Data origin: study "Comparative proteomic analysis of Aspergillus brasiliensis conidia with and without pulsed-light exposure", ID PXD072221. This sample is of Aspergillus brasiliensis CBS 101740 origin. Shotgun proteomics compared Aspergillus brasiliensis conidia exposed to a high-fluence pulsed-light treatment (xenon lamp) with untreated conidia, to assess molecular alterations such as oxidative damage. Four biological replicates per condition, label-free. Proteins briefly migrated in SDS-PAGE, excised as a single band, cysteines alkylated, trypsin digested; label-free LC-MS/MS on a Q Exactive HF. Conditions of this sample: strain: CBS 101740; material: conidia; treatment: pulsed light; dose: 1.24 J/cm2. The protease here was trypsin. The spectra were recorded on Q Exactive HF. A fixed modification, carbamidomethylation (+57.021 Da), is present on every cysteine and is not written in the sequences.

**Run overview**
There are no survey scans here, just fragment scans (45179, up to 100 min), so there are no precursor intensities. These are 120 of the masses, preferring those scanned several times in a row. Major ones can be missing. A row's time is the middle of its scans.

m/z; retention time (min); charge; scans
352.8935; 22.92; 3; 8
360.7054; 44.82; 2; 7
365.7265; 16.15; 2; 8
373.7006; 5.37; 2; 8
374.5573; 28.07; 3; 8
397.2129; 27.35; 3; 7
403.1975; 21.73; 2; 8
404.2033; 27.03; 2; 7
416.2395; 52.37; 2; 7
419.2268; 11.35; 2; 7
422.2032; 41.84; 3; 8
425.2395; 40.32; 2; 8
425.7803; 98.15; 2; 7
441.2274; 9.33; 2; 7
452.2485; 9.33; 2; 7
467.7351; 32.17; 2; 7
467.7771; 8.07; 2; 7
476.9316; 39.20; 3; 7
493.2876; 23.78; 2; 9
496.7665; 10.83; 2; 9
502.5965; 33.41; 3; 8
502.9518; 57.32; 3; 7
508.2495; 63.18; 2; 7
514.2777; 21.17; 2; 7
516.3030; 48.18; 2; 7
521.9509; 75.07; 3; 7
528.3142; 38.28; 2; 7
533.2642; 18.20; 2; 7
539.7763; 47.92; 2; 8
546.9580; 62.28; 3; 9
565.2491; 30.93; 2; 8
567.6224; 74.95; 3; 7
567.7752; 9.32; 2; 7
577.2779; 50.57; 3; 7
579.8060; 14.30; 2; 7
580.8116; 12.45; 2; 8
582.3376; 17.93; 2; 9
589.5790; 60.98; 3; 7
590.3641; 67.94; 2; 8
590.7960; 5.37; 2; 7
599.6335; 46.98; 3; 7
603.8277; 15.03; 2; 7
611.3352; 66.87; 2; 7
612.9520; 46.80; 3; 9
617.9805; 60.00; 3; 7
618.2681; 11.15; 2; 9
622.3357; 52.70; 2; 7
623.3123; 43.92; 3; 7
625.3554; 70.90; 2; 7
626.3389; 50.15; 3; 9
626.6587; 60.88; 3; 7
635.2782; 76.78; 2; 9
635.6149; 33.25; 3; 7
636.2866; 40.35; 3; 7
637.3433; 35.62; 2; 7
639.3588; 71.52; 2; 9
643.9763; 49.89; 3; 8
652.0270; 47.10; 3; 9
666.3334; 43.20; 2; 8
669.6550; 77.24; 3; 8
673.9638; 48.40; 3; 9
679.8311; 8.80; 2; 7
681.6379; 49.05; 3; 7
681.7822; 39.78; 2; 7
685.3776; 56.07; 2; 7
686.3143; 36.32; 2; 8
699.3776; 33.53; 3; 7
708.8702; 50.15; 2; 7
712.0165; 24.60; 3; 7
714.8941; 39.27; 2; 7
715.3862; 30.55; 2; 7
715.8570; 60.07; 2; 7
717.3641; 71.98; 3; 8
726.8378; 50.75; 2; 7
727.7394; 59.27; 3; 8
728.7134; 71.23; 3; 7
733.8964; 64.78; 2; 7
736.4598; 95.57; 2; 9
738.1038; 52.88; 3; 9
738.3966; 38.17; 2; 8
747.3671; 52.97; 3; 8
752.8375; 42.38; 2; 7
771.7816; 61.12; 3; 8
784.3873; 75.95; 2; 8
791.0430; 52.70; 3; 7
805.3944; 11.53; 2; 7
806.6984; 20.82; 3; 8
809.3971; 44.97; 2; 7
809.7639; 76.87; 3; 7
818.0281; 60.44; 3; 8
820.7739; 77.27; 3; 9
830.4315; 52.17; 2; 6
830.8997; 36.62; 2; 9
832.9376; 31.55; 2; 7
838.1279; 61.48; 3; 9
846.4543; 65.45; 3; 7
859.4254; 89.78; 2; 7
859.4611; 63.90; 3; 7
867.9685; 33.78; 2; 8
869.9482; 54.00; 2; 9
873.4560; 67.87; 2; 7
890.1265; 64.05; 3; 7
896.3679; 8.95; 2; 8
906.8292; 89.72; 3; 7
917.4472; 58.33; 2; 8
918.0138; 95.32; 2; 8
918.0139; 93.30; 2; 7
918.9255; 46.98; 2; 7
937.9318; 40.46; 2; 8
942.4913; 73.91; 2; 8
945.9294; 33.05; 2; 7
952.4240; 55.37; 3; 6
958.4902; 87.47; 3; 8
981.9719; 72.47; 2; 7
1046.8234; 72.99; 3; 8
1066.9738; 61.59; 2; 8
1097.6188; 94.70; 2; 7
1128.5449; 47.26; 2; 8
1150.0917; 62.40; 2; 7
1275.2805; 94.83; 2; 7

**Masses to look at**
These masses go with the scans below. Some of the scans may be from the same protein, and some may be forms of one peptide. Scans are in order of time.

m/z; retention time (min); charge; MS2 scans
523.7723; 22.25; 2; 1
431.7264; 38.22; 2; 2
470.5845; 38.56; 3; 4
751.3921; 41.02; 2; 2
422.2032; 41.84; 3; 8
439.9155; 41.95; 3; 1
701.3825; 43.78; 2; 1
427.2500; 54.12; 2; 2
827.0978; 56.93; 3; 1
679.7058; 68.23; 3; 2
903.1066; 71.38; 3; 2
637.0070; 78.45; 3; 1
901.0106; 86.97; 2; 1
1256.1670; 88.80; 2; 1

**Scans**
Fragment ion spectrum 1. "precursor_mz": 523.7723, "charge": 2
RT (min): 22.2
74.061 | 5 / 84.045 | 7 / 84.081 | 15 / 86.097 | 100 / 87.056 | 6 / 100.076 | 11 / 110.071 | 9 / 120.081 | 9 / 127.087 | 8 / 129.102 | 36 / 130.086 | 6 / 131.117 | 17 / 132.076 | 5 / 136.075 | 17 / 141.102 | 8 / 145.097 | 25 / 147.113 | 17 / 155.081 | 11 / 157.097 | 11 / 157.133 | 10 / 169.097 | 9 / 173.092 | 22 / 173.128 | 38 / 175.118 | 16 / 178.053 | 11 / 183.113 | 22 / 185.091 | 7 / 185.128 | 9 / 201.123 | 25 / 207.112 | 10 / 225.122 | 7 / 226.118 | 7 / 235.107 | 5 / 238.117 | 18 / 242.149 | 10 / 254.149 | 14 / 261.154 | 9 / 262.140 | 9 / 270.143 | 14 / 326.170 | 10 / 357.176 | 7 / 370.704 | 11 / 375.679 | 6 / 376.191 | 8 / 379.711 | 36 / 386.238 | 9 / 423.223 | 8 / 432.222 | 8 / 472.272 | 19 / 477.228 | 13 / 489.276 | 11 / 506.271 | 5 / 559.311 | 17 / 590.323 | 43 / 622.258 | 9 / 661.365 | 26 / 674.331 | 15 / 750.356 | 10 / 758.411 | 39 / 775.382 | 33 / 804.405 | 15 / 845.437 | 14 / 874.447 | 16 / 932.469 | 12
Peak labels: 74.061 -> imm(T); 84.081 -> imm(K-NH3); 86.097 -> imm(L/I); 129.102 -> y1-H2O; 130.086 -> y1-NH3; 145.097 -> a2; 147.113 -> y1; 155.081 -> b2-H2O; 173.092 -> b2; 254.149 -> b3-H2O; 262.140 -> y2; 326.170 -> PLD internal; 472.272 -> y4; 559.311 -> y5; 674.331 -> y6; 775.382 -> y7; 874.447 -> y8
Potential peptides:
- ATVTDSPLDK [99%]
From: Aconitate hydratase, mitochondrial (ASPBRDRAFT_40905, A0A1L9UNG2)

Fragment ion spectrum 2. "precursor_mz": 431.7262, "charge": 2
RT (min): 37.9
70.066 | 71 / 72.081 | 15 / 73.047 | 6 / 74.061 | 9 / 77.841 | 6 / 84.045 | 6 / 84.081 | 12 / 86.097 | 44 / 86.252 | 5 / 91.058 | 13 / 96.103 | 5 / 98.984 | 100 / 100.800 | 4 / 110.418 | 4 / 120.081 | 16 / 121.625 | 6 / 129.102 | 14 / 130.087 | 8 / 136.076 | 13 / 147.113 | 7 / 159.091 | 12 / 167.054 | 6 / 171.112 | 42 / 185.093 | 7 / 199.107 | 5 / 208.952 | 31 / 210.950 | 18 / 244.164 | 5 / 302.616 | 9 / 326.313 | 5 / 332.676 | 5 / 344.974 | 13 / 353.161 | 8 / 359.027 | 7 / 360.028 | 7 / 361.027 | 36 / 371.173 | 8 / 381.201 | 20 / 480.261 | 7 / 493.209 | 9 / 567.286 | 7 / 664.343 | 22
Peak labels: 70.066 -> imm(P); 74.061 -> a1; 84.081 -> imm(K-NH3); 120.081 -> imm(F); 129.102 -> y1-H2O; 130.087 -> y1-NH3; 147.113 -> y1; 159.091 -> imm(W); 171.112 -> a2; 199.107 -> b2; 332.676 -> y5(2+); 353.161 -> PSW-H2O internal; 371.173 -> PSW internal; 381.201 -> y6(2+); 480.261 -> y3; 567.286 -> y4; 664.343 -> y5
Potential peptides:
- TPPSWFK [98%]
From: Small ribosomal subunit protein uS15 N-terminal domain-containing protein (ASPBRDRAFT_195114, A0A1L9UL05)

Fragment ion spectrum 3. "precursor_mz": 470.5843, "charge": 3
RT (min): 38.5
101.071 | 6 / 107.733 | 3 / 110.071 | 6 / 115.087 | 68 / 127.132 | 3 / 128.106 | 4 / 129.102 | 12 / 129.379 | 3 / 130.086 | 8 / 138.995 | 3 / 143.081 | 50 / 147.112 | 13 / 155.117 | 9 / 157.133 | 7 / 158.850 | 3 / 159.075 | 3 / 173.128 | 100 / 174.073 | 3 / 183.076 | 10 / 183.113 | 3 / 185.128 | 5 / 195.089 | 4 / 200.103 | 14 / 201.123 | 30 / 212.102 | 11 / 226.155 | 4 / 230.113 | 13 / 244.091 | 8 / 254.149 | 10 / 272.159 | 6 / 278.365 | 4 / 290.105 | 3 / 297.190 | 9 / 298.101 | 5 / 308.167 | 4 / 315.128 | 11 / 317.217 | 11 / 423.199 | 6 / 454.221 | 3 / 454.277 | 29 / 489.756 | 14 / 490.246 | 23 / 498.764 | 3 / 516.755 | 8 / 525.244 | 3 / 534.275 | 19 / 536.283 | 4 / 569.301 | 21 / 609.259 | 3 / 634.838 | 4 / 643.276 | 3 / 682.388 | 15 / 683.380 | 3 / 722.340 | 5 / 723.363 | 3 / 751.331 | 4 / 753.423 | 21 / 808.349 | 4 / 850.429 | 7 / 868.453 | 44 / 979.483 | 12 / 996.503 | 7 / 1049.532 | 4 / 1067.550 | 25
Peak labels: 101.071 -> imm(Q); 110.071 -> imm(H); 115.087 -> a2; 129.102 -> y1-H2O; 130.086 -> y1-NH3; 143.081 -> b2; 147.112 -> y1; 157.133 -> IA-CO internal; 159.075 -> AS internal; 173.128 -> SI-CO internal; 183.113 -> SI-H2O internal; 185.128 -> IA internal; 195.089 -> HG internal; 200.103 -> AQ internal; 201.123 -> SI internal; 212.102 -> b3-H2O; 230.113 -> b3; 244.091 -> QD internal; 254.149 -> ASI-H2O internal; 272.159 -> ASI internal; 315.128 -> AQD internal; 317.217 -> y3; 423.199 -> LDHG internal; 454.277 -> y4; 489.756 -> y9-H2O(2+); 490.246 -> y9-NH3(2+); 498.764 -> y9(2+); 534.275 -> y10(2+); 569.301 -> y5; 682.388 -> y6; 753.423 -> y7; 850.429 -> y8-H2O; 868.453 -> y8; 979.483 -> y9-NH3; 996.503 -> y9; 1049.532 -> y10-H2O; 1067.550 -> y10
Potential peptides:
- AASIAQDALDHGLK [99%]
From: Aconitate hydratase, mitochondrial (ASPBRDRAFT_40905, A0A1L9UNG2)

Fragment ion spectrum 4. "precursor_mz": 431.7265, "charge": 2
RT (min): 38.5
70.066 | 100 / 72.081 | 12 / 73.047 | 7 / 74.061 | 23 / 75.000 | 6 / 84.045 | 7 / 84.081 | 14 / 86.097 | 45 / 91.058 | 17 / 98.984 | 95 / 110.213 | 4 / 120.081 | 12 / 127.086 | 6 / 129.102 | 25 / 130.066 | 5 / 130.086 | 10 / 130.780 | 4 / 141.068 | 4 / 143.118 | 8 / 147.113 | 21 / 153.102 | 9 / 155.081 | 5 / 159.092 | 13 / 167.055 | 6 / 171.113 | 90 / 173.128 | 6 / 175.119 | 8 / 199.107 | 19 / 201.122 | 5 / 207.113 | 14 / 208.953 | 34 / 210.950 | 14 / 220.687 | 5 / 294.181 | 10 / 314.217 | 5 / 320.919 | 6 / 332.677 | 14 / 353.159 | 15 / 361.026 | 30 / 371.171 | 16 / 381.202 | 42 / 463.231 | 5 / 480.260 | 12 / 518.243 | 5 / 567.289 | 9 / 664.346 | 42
Same precursor as scan 2. Recurring here: that scan's b2, y1, y3, y4, y5, y5(2+) and y6(2+).
Peak labels: 70.066 -> imm(P); 74.061 -> a1; 84.081 -> imm(K-NH3); 120.081 -> imm(F); 129.102 -> y1-H2O; 130.086 -> y1-NH3; 147.113 -> y1; 159.092 -> imm(W); 171.113 -> a2; 199.107 -> b2; 294.181 -> y2; 332.677 -> y5(2+); 353.159 -> PSW-H2O internal; 371.171 -> PSW internal; 381.202 -> y6(2+); 463.231 -> y3-NH3; 480.260 -> y3; 518.243 -> PSWF internal; 567.289 -> y4; 664.346 -> y5
Potential peptides:
- TPPSWFK [99%]
From: Small ribosomal subunit protein uS15 N-terminal domain-containing protein (ASPBRDRAFT_195114, A0A1L9UL05)

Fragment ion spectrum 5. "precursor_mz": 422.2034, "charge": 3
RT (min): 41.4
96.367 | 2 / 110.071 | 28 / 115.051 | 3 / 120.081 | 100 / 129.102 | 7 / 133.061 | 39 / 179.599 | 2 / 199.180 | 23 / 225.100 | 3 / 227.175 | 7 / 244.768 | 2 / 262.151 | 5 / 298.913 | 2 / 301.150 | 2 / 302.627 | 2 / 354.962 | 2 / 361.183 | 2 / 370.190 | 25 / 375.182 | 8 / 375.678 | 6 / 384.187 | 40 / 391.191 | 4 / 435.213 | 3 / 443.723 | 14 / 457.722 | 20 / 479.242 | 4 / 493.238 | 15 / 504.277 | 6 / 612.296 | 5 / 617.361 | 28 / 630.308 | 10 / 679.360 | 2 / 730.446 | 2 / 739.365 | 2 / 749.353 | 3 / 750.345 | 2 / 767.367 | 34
Peak labels: none
Potential peptides: unassigned

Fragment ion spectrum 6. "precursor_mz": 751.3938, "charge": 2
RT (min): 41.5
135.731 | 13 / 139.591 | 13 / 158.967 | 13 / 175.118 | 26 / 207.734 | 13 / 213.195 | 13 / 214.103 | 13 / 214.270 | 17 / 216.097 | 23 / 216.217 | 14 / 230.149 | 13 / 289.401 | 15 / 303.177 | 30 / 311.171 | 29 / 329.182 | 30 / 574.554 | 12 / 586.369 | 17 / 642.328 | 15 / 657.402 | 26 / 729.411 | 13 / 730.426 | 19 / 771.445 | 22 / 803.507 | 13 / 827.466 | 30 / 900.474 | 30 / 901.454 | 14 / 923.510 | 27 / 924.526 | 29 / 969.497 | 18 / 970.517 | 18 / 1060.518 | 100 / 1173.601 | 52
Peak labels: 175.118 -> y1; 216.097 -> SQ internal; 303.177 -> y2; 311.171 -> b3-H2O; 329.182 -> b3; 586.369 -> y5; 642.328 -> y11-H2O(2+); 657.402 -> y6; 771.445 -> y7; 1060.518 -> y9; 1173.601 -> y10
Potential peptides:
- ISQLCENAGLIQR [99%]
From: Clathrin heavy chain (ASPBRDRAFT_75887, A0A1L9UI58)

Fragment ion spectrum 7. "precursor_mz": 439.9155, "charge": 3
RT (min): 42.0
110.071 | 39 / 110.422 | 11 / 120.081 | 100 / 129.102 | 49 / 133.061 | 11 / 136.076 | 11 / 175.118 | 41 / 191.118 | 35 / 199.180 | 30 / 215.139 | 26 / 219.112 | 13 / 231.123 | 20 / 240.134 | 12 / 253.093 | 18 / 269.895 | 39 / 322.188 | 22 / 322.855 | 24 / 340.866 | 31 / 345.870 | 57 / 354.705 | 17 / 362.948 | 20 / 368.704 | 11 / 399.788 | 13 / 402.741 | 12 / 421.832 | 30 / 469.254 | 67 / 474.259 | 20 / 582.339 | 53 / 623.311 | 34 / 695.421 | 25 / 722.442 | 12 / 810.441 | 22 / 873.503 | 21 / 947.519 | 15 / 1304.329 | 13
Peak labels: 110.071 -> imm(H); 120.081 -> imm(F); 175.118 -> y1; 215.139 -> a2; 253.093 -> HD internal; 322.188 -> y2; 368.704 -> b6(2+); 469.254 -> y3; 474.259 -> y7(2+); 582.339 -> y4; 623.311 -> b5; 695.421 -> y5; 810.441 -> y6; 947.519 -> y7
Potential peptides:
- LEKHDLIFFR [99%]
From: Clathrin heavy chain (ASPBRDRAFT_75887, A0A1L9UI58)

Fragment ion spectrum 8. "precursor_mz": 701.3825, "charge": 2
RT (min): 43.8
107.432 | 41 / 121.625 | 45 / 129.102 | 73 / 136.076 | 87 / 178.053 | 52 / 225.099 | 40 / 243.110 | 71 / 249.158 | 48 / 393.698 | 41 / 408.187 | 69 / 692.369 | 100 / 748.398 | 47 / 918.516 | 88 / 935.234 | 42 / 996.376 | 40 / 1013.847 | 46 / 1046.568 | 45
Peak labels: 129.102 -> y1-H2O; 225.099 -> b2-H2O; 243.110 -> b2; 408.187 -> y3; 692.369 -> parent-H2O(2+); 748.398 -> y6; 918.516 -> y8; 1046.568 -> y9
Potential peptides:
- QNLQAVVQICTK [90%]
From: Clathrin heavy chain (ASPBRDRAFT_75887, A0A1L9UI58)

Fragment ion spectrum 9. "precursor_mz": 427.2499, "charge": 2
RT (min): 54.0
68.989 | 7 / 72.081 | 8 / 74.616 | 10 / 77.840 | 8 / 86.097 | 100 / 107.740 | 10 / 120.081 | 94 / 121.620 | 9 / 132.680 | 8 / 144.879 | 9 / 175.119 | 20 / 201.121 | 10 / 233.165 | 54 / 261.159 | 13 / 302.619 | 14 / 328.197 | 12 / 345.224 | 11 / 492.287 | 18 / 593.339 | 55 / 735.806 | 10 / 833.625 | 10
Peak labels: 72.081 -> imm(V); 86.097 -> imm(L/I); 120.081 -> imm(F); 175.119 -> y1; 233.165 -> a2; 261.159 -> b2; 328.197 -> y3-NH3; 345.224 -> y3; 492.287 -> y4; 593.339 -> y5
Potential peptides:
- LFTFAVR [98%]
From: Clathrin heavy chain (ASPBRDRAFT_75887, A0A1L9UI58)

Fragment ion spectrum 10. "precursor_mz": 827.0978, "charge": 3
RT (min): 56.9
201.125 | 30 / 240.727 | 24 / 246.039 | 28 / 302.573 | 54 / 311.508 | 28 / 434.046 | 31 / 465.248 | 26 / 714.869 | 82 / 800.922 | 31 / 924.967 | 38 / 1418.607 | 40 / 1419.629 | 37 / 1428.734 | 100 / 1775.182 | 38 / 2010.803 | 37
Peak labels: 201.125 -> b2; 714.869 -> y14(2+); 800.922 -> y16(2+); 924.967 -> y18(2+); 1428.734 -> y14
Potential peptides:
- ISSETIFTTAPDTDSAGLVGVNRK [60%]
From: Clathrin heavy chain (ASPBRDRAFT_75887, A0A1L9UI58), if the peptide is right

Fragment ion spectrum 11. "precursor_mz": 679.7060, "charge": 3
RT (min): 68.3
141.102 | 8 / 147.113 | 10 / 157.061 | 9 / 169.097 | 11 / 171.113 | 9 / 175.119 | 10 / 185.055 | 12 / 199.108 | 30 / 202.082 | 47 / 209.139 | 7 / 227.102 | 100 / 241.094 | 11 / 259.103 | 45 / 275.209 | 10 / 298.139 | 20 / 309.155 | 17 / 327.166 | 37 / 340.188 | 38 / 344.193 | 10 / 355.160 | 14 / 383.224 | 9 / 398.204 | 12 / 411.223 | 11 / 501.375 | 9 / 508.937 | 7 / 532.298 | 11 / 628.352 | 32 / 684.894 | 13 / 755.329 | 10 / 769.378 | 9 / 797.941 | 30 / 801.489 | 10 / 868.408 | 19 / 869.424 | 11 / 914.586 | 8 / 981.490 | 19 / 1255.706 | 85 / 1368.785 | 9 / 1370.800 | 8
Peak labels: 141.102 -> AP-CO internal; 147.113 -> y1; 169.097 -> AP internal; 171.113 -> GL internal; 185.055 -> b2-NH3; 199.108 -> PE-CO internal; 202.082 -> b2; 227.102 -> PE internal; 241.094 -> b3-H2O; 259.103 -> b3; 275.209 -> y2; 298.139 -> APE internal; 340.188 -> PEL internal; 355.160 -> b4-NH3; 411.223 -> LAPE internal; 501.375 -> y4; 628.352 -> y10(2+); 684.894 -> y11(2+); 755.329 -> PEDLYH internal; 797.941 -> y13(2+); 801.489 -> y6; 914.586 -> y7; 1255.706 -> y10; 1368.785 -> y11
Potential peptides:
- SNGLAPELPEDLYHLIKK [99%]
From: Small ribosomal subunit protein uS15 N-terminal domain-containing protein (ASPBRDRAFT_195114, A0A1L9UL05)

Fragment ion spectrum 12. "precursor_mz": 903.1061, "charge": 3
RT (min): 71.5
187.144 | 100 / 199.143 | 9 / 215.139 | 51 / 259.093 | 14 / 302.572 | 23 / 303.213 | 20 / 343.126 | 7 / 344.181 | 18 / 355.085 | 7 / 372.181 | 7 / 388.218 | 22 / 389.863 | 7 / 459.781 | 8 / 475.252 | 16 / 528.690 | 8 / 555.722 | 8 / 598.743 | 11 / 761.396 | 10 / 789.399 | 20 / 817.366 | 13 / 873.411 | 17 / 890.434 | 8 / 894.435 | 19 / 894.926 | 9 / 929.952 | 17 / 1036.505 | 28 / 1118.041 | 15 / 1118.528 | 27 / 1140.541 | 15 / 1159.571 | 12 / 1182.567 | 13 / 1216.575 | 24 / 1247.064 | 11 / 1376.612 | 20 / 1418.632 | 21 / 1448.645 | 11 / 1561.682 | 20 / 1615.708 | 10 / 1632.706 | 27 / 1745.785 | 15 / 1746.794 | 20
Peak labels: 187.144 -> a2; 215.139 -> b2; 259.093 -> EE internal; 303.213 -> y2; 344.181 -> b3; 789.399 -> y6; 873.411 -> y15(2+); 929.952 -> y16(2+); 1036.505 -> y19(2+); 1118.041 -> y20(2+); 1159.571 -> y9; 1182.567 -> y21(2+); 1216.575 -> y10; 1247.064 -> y22(2+); 1376.612 -> y11; 1561.682 -> y13; 1615.708 -> y14-NH3; 1632.706 -> y14
Potential peptides:
- TLEEYGGVILANACGPCIGQWDRK [99%]
From: Aconitate hydratase, mitochondrial (ASPBRDRAFT_40905, A0A1L9UNG2)

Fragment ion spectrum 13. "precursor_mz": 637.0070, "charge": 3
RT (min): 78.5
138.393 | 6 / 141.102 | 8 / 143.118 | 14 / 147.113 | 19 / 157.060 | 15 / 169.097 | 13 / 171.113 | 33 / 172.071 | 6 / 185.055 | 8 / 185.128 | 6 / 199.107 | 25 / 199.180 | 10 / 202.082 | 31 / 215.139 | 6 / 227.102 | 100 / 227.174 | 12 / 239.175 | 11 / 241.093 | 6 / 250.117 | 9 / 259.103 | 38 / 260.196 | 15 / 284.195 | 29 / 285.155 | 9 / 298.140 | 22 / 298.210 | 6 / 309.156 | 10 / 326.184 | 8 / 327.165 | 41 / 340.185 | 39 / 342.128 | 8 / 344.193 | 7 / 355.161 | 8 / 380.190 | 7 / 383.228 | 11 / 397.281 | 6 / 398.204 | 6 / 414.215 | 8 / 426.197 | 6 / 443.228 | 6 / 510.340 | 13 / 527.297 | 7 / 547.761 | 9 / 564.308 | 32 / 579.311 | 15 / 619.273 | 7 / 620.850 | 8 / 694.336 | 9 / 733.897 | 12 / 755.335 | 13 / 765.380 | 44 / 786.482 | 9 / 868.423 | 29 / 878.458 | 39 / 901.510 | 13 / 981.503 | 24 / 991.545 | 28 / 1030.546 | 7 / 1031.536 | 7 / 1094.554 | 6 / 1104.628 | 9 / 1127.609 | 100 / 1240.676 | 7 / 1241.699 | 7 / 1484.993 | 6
Against scan 11, this peptide measures about 128.10 Da lighter. The peaks in common include that scan's b2, b3 and y1. Moved by the same mass, divided by the ion's charge: scan 11's y7 to 786.482 (y6 here), y10 to 1127.609 (y9 here), y10(2+) to 564.308 (y9(2+) here), y11 to 1240.676 (y10 here), y11(2+) to 620.850 (y10(2+) here).
Peak labels: 147.113 -> y1; 185.055 -> b2-NH3; 202.082 -> b2; 241.093 -> b3-H2O; 259.103 -> b3; 260.196 -> y2; 285.155 -> NGL internal; 298.140 -> APE internal; 340.185 -> PEL internal; 342.128 -> PED internal; 355.161 -> b4-NH3; 414.215 -> LYH internal; 426.197 -> b5-NH3; 443.228 -> b5; 510.340 -> y4; 527.297 -> LYHL internal; 564.308 -> y9(2+); 620.850 -> y10(2+); 733.897 -> y12(2+); 755.335 -> PEDLYH internal; 765.380 -> b8-NH3; 786.482 -> y6; 901.510 -> y7; 1030.546 -> y8; 1127.609 -> y9; 1240.676 -> y10
Potential peptides:
- SNGLAPELPEDLYHLIK [99%]
From: Small ribosomal subunit protein uS15 N-terminal domain-containing protein (ASPBRDRAFT_195114, A0A1L9UL05)
Apparently also in the isolation window: VAILIADGFDLK/2 at m/z 637.87, with 171.113 -> b2; 284.195 -> b3; 397.281 -> b4; 579.311 -> y5; 694.336 -> y6; 878.458 -> y8; 991.545 -> y9; 1104.628 -> y10

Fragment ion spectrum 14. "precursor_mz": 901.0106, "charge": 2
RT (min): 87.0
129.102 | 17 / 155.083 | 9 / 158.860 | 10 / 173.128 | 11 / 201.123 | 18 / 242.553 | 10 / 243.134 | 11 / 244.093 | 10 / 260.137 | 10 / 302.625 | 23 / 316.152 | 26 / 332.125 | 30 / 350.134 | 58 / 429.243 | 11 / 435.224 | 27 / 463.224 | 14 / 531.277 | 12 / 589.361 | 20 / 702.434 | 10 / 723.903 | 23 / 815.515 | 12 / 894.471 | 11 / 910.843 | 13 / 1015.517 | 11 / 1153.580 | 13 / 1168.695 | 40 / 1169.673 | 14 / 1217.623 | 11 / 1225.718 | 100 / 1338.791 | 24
Peak labels: 129.102 -> y1-H2O; 155.083 -> GP internal; 173.128 -> IS-CO internal; 201.123 -> IS internal; 243.134 -> LE internal; 316.152 -> SDL internal; 332.125 -> b3-H2O; 350.134 -> b3; 435.224 -> a4; 463.224 -> b4; 589.361 -> y5; 702.434 -> y6; 815.515 -> y7; 1168.695 -> y10; 1225.718 -> y11; 1338.791 -> y12
Potential peptides:
- FSDLLGPQQLISLLEK [90%]
From: Clathrin heavy chain (ASPBRDRAFT_75887, A0A1L9UI58)

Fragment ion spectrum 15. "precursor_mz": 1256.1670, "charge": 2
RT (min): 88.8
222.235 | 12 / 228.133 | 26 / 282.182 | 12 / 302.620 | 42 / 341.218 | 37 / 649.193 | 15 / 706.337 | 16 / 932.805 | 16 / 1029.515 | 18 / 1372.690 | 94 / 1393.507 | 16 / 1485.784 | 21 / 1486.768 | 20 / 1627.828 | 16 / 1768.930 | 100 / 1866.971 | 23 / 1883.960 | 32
Peak labels: 228.133 -> b2; 341.218 -> b3; 706.337 -> y6; 1029.515 -> y9-H2O; 1372.690 -> y12; 1485.784 -> y13; 1768.930 -> y16; 1883.960 -> y17
Potential peptides:
- NLLSTVDPSVIPIDELVSEVESR [90%]
From: Clathrin heavy chain (ASPBRDRAFT_75887, A0A1L9UI58)

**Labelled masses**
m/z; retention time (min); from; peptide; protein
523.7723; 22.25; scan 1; ATVTDSPLDK; Aconitate hydratase, mitochondrial (A0A1L9UNG2)
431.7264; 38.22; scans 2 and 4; TPPSWFK; Small ribosomal subunit protein uS15 N-terminal domain-containing protein (A0A1L9UL05)
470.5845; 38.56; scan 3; AASIAQDALDHGLK; Aconitate hydratase, mitochondrial (A0A1L9UNG2)
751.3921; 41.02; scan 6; ISQLCENAGLIQR; Clathrin heavy chain (A0A1L9UI58)
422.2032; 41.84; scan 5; unassigned; -
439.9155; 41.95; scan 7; LEKHDLIFFR; Clathrin heavy chain (A0A1L9UI58)
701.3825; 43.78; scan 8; QNLQAVVQICTK; Clathrin heavy chain (A0A1L9UI58)
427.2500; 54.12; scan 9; LFTFAVR; Clathrin heavy chain (A0A1L9UI58)
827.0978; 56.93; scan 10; ISSETIFTTAPDTDSAGLVGVNRK (uncertain); Clathrin heavy chain (A0A1L9UI58), if the peptide is right
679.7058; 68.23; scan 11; SNGLAPELPEDLYHLIKK; Small ribosomal subunit protein uS15 N-terminal domain-containing protein (A0A1L9UL05)
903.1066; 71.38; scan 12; TLEEYGGVILANACGPCIGQWDRK; Aconitate hydratase, mitochondrial (A0A1L9UNG2)
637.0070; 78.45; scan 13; SNGLAPELPEDLYHLIK; Small ribosomal subunit protein uS15 N-terminal domain-containing protein (A0A1L9UL05)
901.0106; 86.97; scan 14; FSDLLGPQQLISLLEK; Clathrin heavy chain (A0A1L9UI58)
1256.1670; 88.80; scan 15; NLLSTVDPSVIPIDELVSEVESR; Clathrin heavy chain (A0A1L9UI58)

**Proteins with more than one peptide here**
- Scans 1, 3 and 12: 3 peptides of Aconitate hydratase, mitochondrial (ASPBRDRAFT_40905, A0A1L9UNG2). These scans cover residues 2-11, 377-390 and 416-439 of its 760 residues.
- Scans 2, 4, 11 and 13: 3 peptides of Small ribosomal subunit protein uS15 N-terminal domain-containing protein (ASPBRDRAFT_195114, A0A1L9UL05). These scans cover residues 21-27 and 77-94 of its 151 residues.
- Scans 6, 7, 8, 9, 14 and 15: 6 peptides of Clathrin heavy chain (ASPBRDRAFT_75887, A0A1L9UI58). These scans cover residues 219-225, 617-629, 681-708, 835-857 and 1504-1513 of its 1679 residues. Scan 10 may belong here too.